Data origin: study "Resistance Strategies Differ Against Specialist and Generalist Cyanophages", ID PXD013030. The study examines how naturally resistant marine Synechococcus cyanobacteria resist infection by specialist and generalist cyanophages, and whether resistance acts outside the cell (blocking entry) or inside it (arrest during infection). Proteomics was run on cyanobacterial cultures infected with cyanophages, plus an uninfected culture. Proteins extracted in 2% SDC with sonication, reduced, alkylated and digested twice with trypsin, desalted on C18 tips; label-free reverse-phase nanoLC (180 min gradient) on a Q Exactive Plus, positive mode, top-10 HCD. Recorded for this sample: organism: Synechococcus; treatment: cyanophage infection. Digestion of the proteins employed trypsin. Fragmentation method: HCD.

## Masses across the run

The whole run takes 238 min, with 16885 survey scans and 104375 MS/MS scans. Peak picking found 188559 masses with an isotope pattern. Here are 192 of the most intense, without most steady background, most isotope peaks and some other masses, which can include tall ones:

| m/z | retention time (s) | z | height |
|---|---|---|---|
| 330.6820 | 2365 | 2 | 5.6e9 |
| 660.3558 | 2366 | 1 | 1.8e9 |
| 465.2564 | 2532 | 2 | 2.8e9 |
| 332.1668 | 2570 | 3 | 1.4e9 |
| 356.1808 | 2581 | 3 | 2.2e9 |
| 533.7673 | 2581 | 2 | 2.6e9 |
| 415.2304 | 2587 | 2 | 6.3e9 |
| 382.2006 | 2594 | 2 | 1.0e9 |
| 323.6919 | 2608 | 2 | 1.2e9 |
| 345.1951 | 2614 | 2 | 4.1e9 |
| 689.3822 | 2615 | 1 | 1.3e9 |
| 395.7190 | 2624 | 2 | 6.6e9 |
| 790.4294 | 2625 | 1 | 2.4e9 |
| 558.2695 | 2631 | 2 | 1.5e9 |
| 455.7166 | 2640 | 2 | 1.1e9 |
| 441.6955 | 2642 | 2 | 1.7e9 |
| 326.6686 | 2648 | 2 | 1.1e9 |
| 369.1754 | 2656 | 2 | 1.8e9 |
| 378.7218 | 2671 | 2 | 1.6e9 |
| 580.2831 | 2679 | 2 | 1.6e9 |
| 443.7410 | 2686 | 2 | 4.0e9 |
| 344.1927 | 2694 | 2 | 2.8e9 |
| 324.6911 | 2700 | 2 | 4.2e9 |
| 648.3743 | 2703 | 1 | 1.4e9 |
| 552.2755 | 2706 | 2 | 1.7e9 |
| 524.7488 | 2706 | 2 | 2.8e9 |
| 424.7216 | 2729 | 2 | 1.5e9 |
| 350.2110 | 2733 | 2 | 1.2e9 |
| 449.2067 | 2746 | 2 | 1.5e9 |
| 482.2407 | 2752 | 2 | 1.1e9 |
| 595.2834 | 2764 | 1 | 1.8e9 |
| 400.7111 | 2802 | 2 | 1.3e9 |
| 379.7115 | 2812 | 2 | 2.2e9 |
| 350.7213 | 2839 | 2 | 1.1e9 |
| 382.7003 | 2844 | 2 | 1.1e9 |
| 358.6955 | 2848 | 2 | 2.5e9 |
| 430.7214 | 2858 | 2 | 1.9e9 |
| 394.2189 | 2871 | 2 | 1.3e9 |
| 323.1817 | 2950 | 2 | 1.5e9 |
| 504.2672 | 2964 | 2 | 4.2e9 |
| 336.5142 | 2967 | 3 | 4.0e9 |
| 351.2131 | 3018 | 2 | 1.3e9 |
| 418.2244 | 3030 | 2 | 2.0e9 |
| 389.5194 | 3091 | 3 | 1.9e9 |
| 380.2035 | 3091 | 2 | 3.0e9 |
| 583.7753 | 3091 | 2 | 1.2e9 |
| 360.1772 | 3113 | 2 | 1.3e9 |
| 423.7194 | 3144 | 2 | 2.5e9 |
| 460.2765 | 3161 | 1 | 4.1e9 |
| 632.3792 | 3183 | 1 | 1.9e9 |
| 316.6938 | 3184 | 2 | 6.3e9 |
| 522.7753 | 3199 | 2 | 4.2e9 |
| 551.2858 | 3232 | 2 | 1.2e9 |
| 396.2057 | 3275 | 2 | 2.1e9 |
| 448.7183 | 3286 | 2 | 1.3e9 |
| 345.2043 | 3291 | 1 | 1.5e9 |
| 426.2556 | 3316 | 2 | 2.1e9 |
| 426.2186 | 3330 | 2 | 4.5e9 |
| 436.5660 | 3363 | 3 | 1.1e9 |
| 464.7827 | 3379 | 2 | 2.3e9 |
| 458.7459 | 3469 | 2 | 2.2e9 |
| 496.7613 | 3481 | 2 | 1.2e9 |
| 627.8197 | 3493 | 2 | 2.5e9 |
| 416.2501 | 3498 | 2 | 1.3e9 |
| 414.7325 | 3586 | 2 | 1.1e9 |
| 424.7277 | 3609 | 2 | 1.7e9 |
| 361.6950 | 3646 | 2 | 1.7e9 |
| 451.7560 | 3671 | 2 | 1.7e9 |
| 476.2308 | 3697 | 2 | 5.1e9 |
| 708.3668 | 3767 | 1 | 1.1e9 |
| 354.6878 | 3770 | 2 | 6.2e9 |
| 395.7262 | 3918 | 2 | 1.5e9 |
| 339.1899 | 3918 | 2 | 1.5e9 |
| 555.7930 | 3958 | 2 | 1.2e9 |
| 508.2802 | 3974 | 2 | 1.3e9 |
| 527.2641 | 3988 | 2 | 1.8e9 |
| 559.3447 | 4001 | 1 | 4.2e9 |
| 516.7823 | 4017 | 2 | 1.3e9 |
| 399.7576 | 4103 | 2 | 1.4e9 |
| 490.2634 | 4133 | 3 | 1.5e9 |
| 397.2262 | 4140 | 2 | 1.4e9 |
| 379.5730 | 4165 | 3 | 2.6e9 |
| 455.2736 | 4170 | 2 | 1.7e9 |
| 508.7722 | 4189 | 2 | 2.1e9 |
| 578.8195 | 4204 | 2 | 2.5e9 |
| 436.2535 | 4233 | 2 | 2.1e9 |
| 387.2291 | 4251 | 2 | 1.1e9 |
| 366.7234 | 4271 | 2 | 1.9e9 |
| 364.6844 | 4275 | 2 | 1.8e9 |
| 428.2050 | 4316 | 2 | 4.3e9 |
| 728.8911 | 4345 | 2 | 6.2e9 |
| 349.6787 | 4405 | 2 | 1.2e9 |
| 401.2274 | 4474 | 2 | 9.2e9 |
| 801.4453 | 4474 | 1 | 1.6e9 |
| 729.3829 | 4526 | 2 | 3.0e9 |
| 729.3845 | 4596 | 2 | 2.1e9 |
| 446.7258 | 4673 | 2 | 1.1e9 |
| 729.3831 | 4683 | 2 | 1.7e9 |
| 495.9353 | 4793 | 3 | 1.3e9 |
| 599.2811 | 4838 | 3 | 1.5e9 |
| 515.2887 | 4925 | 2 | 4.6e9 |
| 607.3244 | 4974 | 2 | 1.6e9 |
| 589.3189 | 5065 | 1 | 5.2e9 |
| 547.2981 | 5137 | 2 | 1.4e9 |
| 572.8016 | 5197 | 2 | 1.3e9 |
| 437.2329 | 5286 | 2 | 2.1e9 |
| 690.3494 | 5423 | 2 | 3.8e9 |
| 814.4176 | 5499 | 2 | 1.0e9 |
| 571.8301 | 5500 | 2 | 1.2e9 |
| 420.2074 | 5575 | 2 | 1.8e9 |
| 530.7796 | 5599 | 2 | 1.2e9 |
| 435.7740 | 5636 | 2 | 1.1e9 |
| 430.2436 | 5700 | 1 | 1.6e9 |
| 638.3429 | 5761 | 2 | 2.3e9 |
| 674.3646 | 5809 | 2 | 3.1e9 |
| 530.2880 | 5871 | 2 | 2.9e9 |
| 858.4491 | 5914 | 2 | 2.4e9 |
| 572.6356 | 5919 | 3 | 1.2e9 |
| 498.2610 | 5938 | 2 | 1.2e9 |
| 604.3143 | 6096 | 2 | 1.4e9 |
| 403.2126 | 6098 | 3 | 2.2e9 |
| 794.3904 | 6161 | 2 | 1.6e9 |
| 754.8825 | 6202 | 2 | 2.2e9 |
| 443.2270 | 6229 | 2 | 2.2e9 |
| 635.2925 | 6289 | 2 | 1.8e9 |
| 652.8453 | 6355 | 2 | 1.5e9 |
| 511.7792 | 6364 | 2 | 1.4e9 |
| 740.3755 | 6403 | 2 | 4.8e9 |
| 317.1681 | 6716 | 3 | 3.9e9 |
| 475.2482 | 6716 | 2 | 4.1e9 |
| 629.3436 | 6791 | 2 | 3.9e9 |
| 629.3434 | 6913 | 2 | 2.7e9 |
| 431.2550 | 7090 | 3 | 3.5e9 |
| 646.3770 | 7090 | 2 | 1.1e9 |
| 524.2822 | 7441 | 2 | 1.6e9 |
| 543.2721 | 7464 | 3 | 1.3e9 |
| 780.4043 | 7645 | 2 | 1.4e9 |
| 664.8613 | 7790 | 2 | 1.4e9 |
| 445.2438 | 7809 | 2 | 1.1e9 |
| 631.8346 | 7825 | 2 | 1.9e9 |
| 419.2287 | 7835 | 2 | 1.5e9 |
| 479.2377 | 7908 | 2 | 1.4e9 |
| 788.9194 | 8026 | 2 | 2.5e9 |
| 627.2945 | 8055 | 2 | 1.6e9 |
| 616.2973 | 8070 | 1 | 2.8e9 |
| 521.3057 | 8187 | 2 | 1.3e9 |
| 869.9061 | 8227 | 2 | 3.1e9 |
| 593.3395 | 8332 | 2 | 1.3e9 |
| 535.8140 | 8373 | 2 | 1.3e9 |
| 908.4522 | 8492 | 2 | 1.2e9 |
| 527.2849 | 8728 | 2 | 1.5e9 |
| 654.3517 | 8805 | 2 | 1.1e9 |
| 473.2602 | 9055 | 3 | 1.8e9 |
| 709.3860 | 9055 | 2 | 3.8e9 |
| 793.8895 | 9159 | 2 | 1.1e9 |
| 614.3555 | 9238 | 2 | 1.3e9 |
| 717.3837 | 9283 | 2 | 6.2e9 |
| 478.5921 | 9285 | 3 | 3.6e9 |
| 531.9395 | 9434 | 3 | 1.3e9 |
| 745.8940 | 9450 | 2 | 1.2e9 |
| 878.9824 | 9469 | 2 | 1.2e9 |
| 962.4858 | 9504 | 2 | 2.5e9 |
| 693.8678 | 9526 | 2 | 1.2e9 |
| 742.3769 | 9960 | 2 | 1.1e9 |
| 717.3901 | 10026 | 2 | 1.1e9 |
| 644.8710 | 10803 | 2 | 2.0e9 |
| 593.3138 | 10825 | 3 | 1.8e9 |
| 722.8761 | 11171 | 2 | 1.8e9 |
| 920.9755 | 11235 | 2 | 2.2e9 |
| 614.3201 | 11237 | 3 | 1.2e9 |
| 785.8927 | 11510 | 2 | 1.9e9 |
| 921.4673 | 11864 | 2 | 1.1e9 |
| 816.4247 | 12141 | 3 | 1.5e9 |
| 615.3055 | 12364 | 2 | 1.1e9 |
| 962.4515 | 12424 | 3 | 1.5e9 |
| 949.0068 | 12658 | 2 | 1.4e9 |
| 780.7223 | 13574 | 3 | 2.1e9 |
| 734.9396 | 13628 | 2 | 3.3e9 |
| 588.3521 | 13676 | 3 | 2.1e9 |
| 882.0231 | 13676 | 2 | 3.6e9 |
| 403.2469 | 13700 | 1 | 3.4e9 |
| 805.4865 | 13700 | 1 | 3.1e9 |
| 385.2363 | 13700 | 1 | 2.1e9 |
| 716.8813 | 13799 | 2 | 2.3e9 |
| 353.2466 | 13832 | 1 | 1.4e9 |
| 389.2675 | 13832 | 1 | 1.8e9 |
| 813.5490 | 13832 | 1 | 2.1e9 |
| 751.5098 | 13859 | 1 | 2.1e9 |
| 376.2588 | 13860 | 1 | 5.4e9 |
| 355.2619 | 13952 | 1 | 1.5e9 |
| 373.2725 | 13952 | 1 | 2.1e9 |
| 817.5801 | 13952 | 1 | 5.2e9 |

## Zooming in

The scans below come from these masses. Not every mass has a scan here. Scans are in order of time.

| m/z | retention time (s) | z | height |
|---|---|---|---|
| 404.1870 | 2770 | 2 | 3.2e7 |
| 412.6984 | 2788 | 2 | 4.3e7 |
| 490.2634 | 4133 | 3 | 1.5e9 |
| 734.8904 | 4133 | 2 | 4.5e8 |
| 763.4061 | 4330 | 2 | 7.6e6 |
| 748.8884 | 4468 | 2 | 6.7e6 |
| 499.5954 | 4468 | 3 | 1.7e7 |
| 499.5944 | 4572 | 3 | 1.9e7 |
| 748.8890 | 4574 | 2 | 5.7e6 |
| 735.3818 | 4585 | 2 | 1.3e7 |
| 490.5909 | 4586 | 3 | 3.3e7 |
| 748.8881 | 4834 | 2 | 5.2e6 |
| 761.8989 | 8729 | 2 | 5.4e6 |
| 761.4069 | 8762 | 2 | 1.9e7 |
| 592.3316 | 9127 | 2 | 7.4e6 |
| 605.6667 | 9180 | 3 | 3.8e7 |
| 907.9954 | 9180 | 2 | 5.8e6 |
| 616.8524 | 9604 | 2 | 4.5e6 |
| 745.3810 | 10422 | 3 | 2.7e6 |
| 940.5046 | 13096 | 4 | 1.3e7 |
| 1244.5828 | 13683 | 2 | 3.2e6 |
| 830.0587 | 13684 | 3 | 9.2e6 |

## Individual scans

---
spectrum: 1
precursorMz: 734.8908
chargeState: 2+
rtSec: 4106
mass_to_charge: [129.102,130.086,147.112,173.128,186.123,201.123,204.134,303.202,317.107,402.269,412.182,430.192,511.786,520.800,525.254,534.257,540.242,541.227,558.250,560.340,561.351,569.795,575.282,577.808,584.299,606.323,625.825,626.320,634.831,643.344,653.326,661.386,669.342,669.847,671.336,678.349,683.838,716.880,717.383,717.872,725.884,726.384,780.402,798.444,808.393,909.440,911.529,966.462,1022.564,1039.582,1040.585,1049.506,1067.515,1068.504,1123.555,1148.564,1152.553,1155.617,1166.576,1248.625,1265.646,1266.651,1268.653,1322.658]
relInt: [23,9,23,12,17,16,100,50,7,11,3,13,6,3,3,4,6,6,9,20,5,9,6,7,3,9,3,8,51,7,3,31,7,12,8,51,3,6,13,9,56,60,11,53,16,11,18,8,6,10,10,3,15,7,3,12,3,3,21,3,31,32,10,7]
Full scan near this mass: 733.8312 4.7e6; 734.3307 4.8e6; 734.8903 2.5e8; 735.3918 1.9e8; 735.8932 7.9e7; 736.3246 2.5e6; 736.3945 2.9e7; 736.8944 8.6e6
Sequence: LSGGDQLHTGTVVGK (99%)
Marked peaks:
ion	m/z
y1-H2O	129.102
y1-NH3	130.086
y1	147.112
a2	173.128
y2-H2O	186.123
b2	201.123
y2	204.134
y3	303.202
internal SGGD	317.107
y4	402.269
b5-H2O	412.182
b5	430.192
y10-NH3++	511.786
b11-H2O++	525.254
b11++	534.257
b6-H2O	540.242
b6-NH3	541.227
b6	558.250
y6	560.340
b12-NH3++	575.282
y11++	577.808
y12++	606.323
y13-H2O++	625.825
y13-NH3++	626.320
y13++	634.831
a7	643.344
b7-H2O	653.326
y7	661.386
y14-H2O++	669.342
b7	671.336
y14++	678.349
p-H2O++	725.884
p-H2O++ 13C	726.384
a8	780.402
y8	798.444
b8	808.393
b9	909.440
y9	911.529
b10	966.462
y10-NH3	1022.564
y10	1039.582
y10 13C	1040.585
b11-H2O	1049.506
b11	1067.515
b12-H2O	1148.564
b12	1166.576
b13-NH3	1248.625
b13	1265.646
b13 13C	1266.651
y13	1268.653
b14	1322.658

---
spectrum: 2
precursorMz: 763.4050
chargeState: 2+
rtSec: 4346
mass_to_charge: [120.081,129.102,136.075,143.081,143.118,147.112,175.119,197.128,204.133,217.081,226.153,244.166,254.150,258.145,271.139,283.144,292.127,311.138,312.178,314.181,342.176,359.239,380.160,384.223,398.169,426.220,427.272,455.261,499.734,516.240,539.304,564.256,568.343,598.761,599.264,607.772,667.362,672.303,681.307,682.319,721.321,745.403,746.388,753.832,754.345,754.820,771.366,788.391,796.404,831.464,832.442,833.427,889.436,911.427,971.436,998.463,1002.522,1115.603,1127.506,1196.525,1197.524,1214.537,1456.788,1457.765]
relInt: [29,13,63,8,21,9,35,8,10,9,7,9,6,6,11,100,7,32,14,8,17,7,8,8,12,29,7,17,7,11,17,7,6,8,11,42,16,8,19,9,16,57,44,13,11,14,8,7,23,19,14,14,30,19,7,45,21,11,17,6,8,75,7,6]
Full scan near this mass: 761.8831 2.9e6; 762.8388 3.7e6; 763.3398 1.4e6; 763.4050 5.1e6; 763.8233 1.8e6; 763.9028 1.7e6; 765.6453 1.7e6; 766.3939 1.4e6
Sequence: unidentified

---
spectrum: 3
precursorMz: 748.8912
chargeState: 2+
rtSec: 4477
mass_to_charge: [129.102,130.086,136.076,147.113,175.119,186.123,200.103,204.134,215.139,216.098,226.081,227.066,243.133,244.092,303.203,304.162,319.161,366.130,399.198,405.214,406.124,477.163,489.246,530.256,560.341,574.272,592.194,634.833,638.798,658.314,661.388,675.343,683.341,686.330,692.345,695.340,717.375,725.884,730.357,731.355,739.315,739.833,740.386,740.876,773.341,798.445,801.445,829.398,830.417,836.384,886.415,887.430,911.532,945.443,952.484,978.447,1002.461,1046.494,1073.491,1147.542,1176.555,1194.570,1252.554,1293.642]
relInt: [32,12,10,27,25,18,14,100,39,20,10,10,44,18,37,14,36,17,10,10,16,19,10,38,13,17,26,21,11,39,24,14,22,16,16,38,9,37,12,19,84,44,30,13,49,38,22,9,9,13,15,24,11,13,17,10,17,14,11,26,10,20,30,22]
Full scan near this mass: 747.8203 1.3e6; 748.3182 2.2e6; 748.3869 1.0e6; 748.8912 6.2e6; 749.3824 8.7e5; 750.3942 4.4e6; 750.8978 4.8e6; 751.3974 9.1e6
Compared with scan 1, this peptide measures about 28.00 Da heavier. Shared peaks include scan 1's y1, y2, y3, y6, y7, y8, y9 and y13++. Moved by the same mass, divided by the ion's charge: that scan's b8 to 836.384, b12 to 1194.570, b13 to 1293.642, y14++ to 692.345.
Sequence: LS[+27.9949]GGDQLHTGTVVGK (90%)
Marked peaks:
ion	m/z
y1-H2O	129.102
y1-NH3	130.086
y1	147.113
y2-H2O	186.123
y2	204.134
y3	303.203
y6	560.341
y13++	634.833
y7	661.388
y14-H2O++	683.341
y14++	692.345
y8	798.445
b8	836.384
y9	911.532
b12-H2O	1176.555
b12	1194.570
b13	1293.642

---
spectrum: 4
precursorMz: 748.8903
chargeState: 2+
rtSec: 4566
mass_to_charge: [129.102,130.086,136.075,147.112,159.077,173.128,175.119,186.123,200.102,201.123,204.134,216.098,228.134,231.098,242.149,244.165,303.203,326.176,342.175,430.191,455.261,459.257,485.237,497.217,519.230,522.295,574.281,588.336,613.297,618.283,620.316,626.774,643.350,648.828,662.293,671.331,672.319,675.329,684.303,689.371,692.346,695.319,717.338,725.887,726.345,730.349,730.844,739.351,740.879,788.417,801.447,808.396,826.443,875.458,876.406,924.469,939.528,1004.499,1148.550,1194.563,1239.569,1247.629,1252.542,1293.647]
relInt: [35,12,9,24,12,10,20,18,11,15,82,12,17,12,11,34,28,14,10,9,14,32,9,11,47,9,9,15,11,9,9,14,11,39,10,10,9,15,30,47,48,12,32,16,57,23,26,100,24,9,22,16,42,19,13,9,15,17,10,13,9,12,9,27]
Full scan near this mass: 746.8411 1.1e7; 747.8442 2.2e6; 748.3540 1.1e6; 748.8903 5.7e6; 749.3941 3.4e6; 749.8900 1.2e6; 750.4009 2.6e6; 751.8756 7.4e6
The same precursor as scan 3. A modification may sit on another residue here, which would move the fragments between the two sites. Recurring here: that scan's b12, b13, y1, y2, y3 and y14++.
Sequence: LSGGDQLHTGT[+27.9949]VVGK (85%)
Marked peaks:
ion	m/z
y1-H2O	129.102
y1-NH3	130.086
y1	147.112
a2	173.128
y2-H2O	186.123
b2	201.123
y2	204.134
y3	303.203
b5	430.191
y6	588.336
y12++	620.316
y13++	648.828
b7	671.331
y7	689.371
y14++	692.346
b8	808.396
y8	826.443
y9	939.528
b12	1194.563
b13	1293.647

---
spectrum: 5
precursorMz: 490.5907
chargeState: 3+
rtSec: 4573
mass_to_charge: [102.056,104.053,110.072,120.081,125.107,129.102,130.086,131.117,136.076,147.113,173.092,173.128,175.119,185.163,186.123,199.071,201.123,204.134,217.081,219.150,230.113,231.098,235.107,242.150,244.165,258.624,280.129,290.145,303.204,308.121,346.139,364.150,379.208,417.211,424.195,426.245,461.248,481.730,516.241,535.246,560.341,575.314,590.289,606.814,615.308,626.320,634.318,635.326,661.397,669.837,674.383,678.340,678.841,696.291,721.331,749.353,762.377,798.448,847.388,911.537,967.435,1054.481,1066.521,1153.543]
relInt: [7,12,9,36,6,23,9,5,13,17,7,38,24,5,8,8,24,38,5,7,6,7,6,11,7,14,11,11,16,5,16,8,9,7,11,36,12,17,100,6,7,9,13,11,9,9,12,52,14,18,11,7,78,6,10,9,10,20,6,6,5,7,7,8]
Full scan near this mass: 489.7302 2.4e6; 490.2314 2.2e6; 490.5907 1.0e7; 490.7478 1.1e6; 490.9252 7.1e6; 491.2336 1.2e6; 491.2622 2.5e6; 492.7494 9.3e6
Against scan 1, the neutral mass is about 0.98 Da heavier. Shared peaks include scan 1's b2, y1, y2, y3, y6, y8 and y9. Moved by the same mass, divided by the ion's charge: scan 1's y12++ to 606.814, y13++ to 635.326, y14++ to 678.841.
Sequence: LSGGDQ[+0.9840]LHTGTVVGK (95%)
Marked peaks:
ion	m/z
H immonium	110.072
y1-H2O	129.102
y1-NH3	130.086
y1	147.113
a2	173.128
y2-H2O	186.123
b2	201.123
y2	204.134
y3	303.204
y6	560.341
y12++	606.814
y13-H2O++	626.320
y13++	635.326
y14-H2O++	669.837
y14++	678.841
y8	798.448
y9	911.537

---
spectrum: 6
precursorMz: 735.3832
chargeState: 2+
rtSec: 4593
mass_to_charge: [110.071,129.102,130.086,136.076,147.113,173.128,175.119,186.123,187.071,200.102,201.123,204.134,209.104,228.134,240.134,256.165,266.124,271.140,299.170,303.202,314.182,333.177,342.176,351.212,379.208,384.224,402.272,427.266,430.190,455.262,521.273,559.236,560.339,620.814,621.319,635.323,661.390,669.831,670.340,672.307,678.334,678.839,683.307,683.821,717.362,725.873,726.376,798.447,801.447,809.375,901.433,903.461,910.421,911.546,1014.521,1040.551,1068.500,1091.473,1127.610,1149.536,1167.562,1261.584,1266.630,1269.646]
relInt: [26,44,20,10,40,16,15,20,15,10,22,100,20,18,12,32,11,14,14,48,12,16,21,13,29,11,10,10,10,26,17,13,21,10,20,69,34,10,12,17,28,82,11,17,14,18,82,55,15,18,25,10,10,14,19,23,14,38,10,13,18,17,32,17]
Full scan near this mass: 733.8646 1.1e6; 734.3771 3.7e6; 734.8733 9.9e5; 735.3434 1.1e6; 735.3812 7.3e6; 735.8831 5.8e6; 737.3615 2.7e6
Same neutral mass as scan 5, in a different charge state and at about the same time. The peaks in common include scan 5's b2, y1, y2, y3, y6, y8, y13++ and y14++.
Sequence: LSGGDQ[+0.9840]LHTGTVVGK (98%)
Marked peaks:
ion	m/z
H immonium	110.071
y1-H2O	129.102
y1-NH3	130.086
y1	147.113
a2	173.128
y2-H2O	186.123
b2	201.123
y2	204.134
b3-H2O	240.134
internal VVG	256.165
y3	303.202
y4	402.272
b5	430.190
b6	559.236
y6	560.339
y13++	635.323
y7	661.390
y14-H2O++	669.831
y14++	678.839
p-H2O++	726.376
y8	798.447
b8	809.375
b9	910.421
b11	1068.500
b12	1167.562
b13	1266.630
y13	1269.646

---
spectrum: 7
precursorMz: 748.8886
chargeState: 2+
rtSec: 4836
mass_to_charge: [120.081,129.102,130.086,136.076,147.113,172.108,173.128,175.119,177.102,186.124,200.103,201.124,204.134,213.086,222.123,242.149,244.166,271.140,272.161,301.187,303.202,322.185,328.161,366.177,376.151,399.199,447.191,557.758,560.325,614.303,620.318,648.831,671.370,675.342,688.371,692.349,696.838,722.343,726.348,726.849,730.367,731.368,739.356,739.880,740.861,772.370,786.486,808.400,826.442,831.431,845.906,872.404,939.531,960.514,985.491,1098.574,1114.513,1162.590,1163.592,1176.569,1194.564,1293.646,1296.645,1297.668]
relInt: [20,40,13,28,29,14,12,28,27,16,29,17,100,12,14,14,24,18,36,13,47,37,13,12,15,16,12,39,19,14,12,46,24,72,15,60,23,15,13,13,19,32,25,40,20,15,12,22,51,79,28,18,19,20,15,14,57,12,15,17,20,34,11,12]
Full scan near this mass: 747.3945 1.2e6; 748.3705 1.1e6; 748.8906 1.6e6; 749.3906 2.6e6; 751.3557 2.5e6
Sequence: LSGGDQLHT[+27.9949]GTVVGK (45%); alternatively LSGGDQLHTGT[+27.9949]VVGK (45%)
Localization is not certain.
Marked peaks, assuming the first:
ion	m/z
y1-H2O	129.102
y1-NH3	130.086
y1	147.113
a2	173.128
y2-H2O	186.124
b2	201.124
y2	204.134
y3	303.202
y12++	620.318
y13++	648.831
y7-H2O	671.370
y14++	692.349
p-H2O++	739.880
b8	808.400
y8	826.442
y9	939.531
b12-H2O	1176.569
b12	1194.564
b13	1293.646
y13	1296.645

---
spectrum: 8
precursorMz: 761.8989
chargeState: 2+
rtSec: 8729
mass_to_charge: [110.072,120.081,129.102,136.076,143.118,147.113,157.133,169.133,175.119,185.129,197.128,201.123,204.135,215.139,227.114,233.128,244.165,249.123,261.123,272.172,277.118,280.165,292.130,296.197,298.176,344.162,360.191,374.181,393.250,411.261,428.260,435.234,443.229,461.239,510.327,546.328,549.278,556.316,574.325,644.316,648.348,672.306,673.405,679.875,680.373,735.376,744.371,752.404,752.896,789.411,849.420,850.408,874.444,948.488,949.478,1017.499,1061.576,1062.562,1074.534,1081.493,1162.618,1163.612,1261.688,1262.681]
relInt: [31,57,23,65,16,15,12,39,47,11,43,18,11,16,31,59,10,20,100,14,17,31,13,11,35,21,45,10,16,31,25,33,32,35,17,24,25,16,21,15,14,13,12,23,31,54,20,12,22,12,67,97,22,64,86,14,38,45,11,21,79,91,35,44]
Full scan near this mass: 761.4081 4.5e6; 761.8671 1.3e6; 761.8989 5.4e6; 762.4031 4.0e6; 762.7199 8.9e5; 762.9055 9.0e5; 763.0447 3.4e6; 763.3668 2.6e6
Sequence: YPVTLVN[+0.9840]SVNPYR (98%)
Marked peaks:
ion	m/z
Y immonium	136.076
internal PV-CO	169.133
y1	175.119
internal PV	197.128
internal VT	201.123
internal TL	215.139
a2	233.128
b2	261.123
internal PVT-H2O	280.165
internal PVT	298.176
b3	360.191
internal PVTL	411.261
y3	435.234
b4-H2O	443.229
b4	461.239
internal PVTLV	510.327
a5	546.328
y4	549.278
b5-H2O	556.316
b5	574.325
y5	648.348
b6	673.405
y12++	680.373
y6	735.376
p-H2O++	752.896
y7	850.408
y8	949.478
y9	1062.562
y10	1163.612
y11	1262.681

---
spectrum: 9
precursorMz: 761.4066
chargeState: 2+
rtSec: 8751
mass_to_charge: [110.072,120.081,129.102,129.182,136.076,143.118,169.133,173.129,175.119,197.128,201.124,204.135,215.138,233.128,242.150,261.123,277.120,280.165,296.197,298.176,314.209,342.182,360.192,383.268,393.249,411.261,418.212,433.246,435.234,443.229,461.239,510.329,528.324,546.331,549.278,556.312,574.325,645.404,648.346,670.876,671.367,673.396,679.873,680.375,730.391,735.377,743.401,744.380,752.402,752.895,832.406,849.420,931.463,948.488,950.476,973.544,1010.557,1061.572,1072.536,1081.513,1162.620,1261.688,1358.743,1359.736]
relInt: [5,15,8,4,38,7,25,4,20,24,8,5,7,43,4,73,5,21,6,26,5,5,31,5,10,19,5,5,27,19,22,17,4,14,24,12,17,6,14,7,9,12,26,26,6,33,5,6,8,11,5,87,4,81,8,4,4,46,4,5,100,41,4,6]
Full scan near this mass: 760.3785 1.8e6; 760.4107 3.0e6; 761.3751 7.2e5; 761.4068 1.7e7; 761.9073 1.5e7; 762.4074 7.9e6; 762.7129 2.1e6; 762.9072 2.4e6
Compared with scan 8, this peptide measures about 0.98 Da lighter. The peaks in common include that scan's b4, b5, b6, y1, y3, y4, y5 and y6. Shifted by that mass: scan 8's y7 to 849.420, y8 to 948.488, y9 to 1061.572, y10 to 1162.620, y11 to 1261.688.
Sequence: YPVTLVNSVNPYR (99%)
Marked peaks:
ion	m/z
Y immonium	136.076
internal PV-CO	169.133
internal VT-CO	173.129
y1	175.119
internal PV	197.128
internal VT	201.124
internal TL	215.138
a2	233.128
b2	261.123
internal PVT-H2O	280.165
internal VTL-H2O	296.197
internal PVT	298.176
internal VTL	314.209
b3-H2O	342.182
b3	360.192
internal PVTL	411.261
y3-NH3	418.212
a4	433.246
y3	435.234
b4-H2O	443.229
b4	461.239
internal PVTLV	510.329
a5	546.331
y4	549.278
b5-H2O	556.312
b5	574.325
y5	648.346
y12-NH3++	671.367
b6	673.396
y12++	679.873
y12++ 13C	680.375
y6	735.377
p-H2O++	752.402
p-NH3++	752.895
y7	849.420
y8-NH3	931.463
y8	948.488
y9	1061.572
y10	1162.620
y11	1261.688
y12	1358.743
y12 13C	1359.736

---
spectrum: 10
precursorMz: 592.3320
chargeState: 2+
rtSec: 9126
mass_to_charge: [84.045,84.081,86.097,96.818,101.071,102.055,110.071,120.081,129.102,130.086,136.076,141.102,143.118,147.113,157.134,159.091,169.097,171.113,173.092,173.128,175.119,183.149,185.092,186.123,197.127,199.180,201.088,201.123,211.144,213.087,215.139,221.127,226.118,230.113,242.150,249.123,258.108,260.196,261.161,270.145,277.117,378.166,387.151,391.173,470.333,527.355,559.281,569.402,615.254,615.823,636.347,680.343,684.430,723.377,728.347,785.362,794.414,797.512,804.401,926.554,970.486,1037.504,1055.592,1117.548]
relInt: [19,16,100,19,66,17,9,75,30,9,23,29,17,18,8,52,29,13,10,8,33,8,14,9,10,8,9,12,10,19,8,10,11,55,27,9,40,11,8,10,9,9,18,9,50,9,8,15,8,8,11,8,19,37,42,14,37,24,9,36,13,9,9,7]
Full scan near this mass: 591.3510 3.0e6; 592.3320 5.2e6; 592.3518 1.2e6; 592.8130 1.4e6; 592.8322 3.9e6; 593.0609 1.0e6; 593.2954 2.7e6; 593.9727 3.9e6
Sequence: [+57.0215]-AEELDVPLLK (80%); alternatively AE[+57.0215]ELDVPLLK (5%)
Localization is not certain.
Marked peaks, assuming the first:
ion	m/z
E-H2O immonium	84.045
K-NH3 immonium	84.081
L/I immonium	86.097
a1	101.071
E immonium	102.055
y1-H2O	129.102
y1-NH3	130.086
y1	147.113
a2	230.113
b2	258.108
y2	260.196
b3	387.151
y4	470.333
y5	569.402
b5	615.254
y6	684.430
y7	797.512
y8	926.554
y9	1055.592

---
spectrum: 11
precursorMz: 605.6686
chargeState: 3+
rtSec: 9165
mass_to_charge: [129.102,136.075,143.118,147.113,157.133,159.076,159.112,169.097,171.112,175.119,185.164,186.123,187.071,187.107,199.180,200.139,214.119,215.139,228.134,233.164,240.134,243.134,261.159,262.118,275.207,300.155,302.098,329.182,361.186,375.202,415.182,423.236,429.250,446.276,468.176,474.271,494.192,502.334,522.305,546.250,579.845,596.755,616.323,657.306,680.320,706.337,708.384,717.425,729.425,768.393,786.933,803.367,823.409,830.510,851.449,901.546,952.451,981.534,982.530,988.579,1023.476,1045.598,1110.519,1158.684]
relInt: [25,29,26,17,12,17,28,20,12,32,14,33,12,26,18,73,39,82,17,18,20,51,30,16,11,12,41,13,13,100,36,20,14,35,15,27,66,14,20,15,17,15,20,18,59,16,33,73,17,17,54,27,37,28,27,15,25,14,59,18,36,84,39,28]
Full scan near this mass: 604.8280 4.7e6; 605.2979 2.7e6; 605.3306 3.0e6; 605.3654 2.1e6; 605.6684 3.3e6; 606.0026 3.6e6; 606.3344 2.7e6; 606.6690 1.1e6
Sequence: IEDGELIGSALGSAGGLKK (99%)
Marked peaks:
ion	m/z
y1-H2O	129.102
y1	147.113
a2	215.139
internal GGL	228.134
b2	243.134
y2	275.207
internal GEL	300.155
internal EDG	302.098
internal IGSA	329.182
b4	415.182
y5	502.334
y13++	579.845
b6	657.306
y8	717.425
y16++	729.425
y17++	786.933
y9	830.510
y18++	851.449
y10	901.546
y11	988.579
y12	1045.598
y13	1158.684

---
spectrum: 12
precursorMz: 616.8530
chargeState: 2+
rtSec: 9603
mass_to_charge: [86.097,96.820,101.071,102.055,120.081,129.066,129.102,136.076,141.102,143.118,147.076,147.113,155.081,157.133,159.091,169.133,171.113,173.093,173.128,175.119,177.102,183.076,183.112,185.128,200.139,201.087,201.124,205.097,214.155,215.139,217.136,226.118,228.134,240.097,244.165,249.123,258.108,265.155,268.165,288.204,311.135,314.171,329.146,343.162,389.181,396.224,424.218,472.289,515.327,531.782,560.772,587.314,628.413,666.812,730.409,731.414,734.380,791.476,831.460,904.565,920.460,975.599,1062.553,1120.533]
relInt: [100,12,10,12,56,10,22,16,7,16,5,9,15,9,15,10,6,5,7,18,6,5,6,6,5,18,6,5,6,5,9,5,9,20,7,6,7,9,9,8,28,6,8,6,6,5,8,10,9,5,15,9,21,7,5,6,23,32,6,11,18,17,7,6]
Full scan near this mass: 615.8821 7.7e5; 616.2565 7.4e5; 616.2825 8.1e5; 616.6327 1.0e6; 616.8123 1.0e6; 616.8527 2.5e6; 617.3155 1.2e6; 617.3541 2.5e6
Sequence: EQALYLQVLR (99%)
Marked peaks:
ion	m/z
L/I immonium	86.097
Q immonium	101.071
a1	102.055
Y immonium	136.076
y1	175.119
b2-H2O	240.097
b2	258.108
y2	288.204
b3-H2O	311.135
b3	329.146
b4-H2O	424.218
y4	515.327
y5	628.413
y6	791.476
y7	904.565
y8	975.599

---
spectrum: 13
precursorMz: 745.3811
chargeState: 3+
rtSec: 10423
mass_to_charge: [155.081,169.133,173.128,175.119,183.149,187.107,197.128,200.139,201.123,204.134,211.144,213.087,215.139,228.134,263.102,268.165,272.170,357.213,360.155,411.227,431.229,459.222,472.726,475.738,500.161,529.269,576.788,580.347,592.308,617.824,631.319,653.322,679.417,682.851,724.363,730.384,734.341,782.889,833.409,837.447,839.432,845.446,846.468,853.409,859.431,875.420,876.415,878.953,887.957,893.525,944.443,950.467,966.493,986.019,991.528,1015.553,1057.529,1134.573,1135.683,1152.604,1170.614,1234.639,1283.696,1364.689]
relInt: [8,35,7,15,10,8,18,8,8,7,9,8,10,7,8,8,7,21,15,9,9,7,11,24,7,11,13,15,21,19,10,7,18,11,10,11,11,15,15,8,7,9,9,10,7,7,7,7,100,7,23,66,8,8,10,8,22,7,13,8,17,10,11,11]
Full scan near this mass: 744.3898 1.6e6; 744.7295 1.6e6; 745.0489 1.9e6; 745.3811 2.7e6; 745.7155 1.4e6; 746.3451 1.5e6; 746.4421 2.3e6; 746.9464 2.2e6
Sequence: FDPVPLAEPDHGLTLADVNGR at M+1 (99%)
Marked peaks:
ion	m/z
y1	175.119
b2	263.102
b3	360.155
internal PLAE	411.227
a4	431.229
b4	459.222
y6	631.319
y13++	682.851
y15++	782.889
y16++	839.432
y8	845.446
y17-H2O++	878.953
y17++	887.957
b9	966.493
y19++	986.019
y10	1015.553
y11	1152.604
y13	1364.689

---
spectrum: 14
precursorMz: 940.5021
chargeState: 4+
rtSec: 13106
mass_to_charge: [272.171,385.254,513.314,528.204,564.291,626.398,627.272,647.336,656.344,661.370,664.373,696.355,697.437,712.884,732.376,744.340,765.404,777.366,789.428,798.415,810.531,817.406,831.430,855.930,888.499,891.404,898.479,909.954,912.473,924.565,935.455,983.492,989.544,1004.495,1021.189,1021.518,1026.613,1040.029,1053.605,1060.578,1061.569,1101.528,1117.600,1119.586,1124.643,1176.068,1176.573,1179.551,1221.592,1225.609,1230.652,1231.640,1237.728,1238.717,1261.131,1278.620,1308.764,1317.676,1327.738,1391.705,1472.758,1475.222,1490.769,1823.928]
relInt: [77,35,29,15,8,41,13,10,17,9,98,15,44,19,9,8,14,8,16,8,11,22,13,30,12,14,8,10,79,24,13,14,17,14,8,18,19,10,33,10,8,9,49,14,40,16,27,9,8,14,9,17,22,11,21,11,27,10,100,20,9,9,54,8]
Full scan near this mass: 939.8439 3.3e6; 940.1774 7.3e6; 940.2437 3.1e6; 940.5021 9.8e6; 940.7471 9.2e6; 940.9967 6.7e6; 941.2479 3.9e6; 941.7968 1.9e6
Sequence: LHANQPDAHLTLIGNDLPSNDNVALAENLALQIPR at M+1 (90%)
Marked peaks:
ion	m/z
y2	272.171
y3	385.254
y4	513.314
internal PSNDN	528.204
b5	564.291
y5	626.398
internal PSNDNV	627.272
b12-H2O++	647.336
b12++	656.344
y6	697.437
b13++	712.884
b15++	798.415
y7	810.531
b23+++	817.406
b16++	855.930
b17++	912.473
y8	924.565
b28+++	983.492
b29+++	1021.189
b29+++ 13C	1021.518
y9	1053.605
y10	1124.643
b22++	1176.068
b22++ 13C	1176.573
b23++	1225.609
y11	1237.728
b24++	1261.131
y12	1308.764
b25++	1317.676
b17	1823.928

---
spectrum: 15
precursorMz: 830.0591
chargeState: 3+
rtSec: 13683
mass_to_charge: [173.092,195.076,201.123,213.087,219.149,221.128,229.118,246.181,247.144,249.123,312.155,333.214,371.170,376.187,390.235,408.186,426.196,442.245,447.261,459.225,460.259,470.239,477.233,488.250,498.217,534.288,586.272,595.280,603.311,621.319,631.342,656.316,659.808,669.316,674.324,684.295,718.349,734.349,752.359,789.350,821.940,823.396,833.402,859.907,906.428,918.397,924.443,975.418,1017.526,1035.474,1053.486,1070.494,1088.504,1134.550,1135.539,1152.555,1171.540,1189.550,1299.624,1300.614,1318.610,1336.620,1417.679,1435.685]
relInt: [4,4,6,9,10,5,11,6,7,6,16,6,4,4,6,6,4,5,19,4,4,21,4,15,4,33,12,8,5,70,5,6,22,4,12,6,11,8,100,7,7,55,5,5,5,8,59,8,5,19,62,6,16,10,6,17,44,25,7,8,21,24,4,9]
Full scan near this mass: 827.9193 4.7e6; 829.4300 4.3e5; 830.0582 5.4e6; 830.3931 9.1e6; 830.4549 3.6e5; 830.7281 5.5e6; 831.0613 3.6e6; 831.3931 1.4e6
Sequence: FGPSVWDEGLTFVETAMSSGGSVK (99%)
Marked peaks:
ion	m/z
internal TA	173.092
internal VE-CO	201.123
internal FV-CO	219.149
internal TF-CO	221.128
internal VE	229.118
y2	246.181
internal FV	247.144
internal TF	249.123
y3	333.214
b4-H2O	371.170
internal FVE	376.187
y4	390.235
b5-H2O	470.239
internal TFVE	477.233
b5	488.250
y6	534.288
y7-H2O	603.311
y7	621.319
b6-H2O	656.316
b6	674.324
y8-H2O	734.349
y8	752.359
b7	789.350
y9	823.396
y10-H2O	906.428
b8	918.397
y10	924.443
b9	975.418
y11-H2O	1035.474
y11	1053.486
b10-H2O	1070.494
b10	1088.504
y12-H2O	1134.550
y12	1152.555
b11-H2O	1171.540
b11	1189.550
y13	1299.624
b12-H2O	1318.610
b12	1336.620
b13-H2O	1417.679
b13	1435.685

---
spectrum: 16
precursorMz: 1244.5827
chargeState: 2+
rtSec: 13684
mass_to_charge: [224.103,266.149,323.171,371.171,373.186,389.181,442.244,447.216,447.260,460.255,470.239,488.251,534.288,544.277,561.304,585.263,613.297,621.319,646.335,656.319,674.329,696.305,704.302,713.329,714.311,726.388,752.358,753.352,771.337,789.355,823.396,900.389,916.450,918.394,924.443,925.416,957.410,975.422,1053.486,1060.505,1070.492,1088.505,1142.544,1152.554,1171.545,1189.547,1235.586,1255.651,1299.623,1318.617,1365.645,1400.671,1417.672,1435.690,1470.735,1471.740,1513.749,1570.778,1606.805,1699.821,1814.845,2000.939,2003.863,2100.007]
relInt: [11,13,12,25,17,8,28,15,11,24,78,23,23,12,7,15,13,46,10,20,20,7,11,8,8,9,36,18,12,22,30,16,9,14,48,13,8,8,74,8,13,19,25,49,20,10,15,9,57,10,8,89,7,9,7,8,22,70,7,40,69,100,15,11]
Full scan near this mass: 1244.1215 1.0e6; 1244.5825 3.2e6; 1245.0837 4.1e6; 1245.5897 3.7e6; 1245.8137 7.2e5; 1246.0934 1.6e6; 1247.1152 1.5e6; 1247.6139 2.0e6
Same neutral mass as scan 15, at another charge and at about the same time. The peaks in common include scan 15's y6, y7, y8, y9, y10, y11, y12 and y13.
Sequence: FGPSVWDEGLTFVETAMSSGGSVK (99%)
Marked peaks:
ion	m/z
b4-H2O	371.171
internal SVW	373.186
b4	389.181
y5	447.260
a5	460.255
b5-H2O	470.239
b5	488.251
y6	534.288
internal PSVWD	585.263
y7	621.319
a6	646.335
b6-H2O	656.319
b6	674.329
internal PSVWDE	714.311
y8	752.358
b7	789.355
y9	823.396
b8-H2O	900.389
b8	918.394
y10	924.443
b9-H2O	957.410
b9	975.422
y11	1053.486
a10	1060.505
b10-H2O	1070.492
b10	1088.505
y22++	1142.544
y12	1152.554
b11-H2O	1171.545
b11	1189.547
p-H2O++	1235.586
y13	1299.623
b12-H2O	1318.617
y14	1400.671
b13-H2O	1417.672
b13	1435.690
y15	1513.749
y16	1570.778
y17	1699.821
y18	1814.845
y19	2000.939
y20	2100.007

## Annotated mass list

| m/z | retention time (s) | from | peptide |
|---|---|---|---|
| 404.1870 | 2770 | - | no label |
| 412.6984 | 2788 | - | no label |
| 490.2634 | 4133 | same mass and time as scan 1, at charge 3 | LSGGDQLHTGTVVGK |
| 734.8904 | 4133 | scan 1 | LSGGDQLHTGTVVGK |
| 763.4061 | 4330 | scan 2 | no label |
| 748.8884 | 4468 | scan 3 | LS[+27.9949]GGDQLHTGTVVGK |
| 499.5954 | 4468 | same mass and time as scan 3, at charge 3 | LS[+27.9949]GGDQLHTGTVVGK |
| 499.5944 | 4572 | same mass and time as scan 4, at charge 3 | LSGGDQLHTGT[+27.9949]VVGK |
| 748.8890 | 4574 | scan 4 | LSGGDQLHTGT[+27.9949]VVGK |
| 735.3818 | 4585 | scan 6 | LSGGDQ[+0.9840]LHTGTVVGK |
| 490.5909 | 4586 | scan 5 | LSGGDQ[+0.9840]LHTGTVVGK |
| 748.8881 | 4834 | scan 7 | LSGGDQLHT[+27.9949]GTVVGK (site uncertain) |
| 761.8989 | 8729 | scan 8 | YPVTLVN[+0.9840]SVNPYR |
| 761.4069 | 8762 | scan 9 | YPVTLVNSVNPYR |
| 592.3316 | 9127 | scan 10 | [+57.0215]-AEELDVPLLK (site uncertain) |
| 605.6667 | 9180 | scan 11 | IEDGELIGSALGSAGGLKK |
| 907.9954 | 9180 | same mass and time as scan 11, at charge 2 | IEDGELIGSALGSAGGLKK |
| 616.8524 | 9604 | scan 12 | EQALYLQVLR |
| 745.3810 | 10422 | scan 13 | FDPVPLAEPDHGLTLADVNGR at M+1 |
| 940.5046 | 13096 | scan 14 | LHANQPDAHLTLIGNDLPSNDNVALAENLALQIPR at M+1 |
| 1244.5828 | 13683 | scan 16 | FGPSVWDEGLTFVETAMSSGGSVK |
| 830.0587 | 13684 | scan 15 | FGPSVWDEGLTFVETAMSSGGSVK |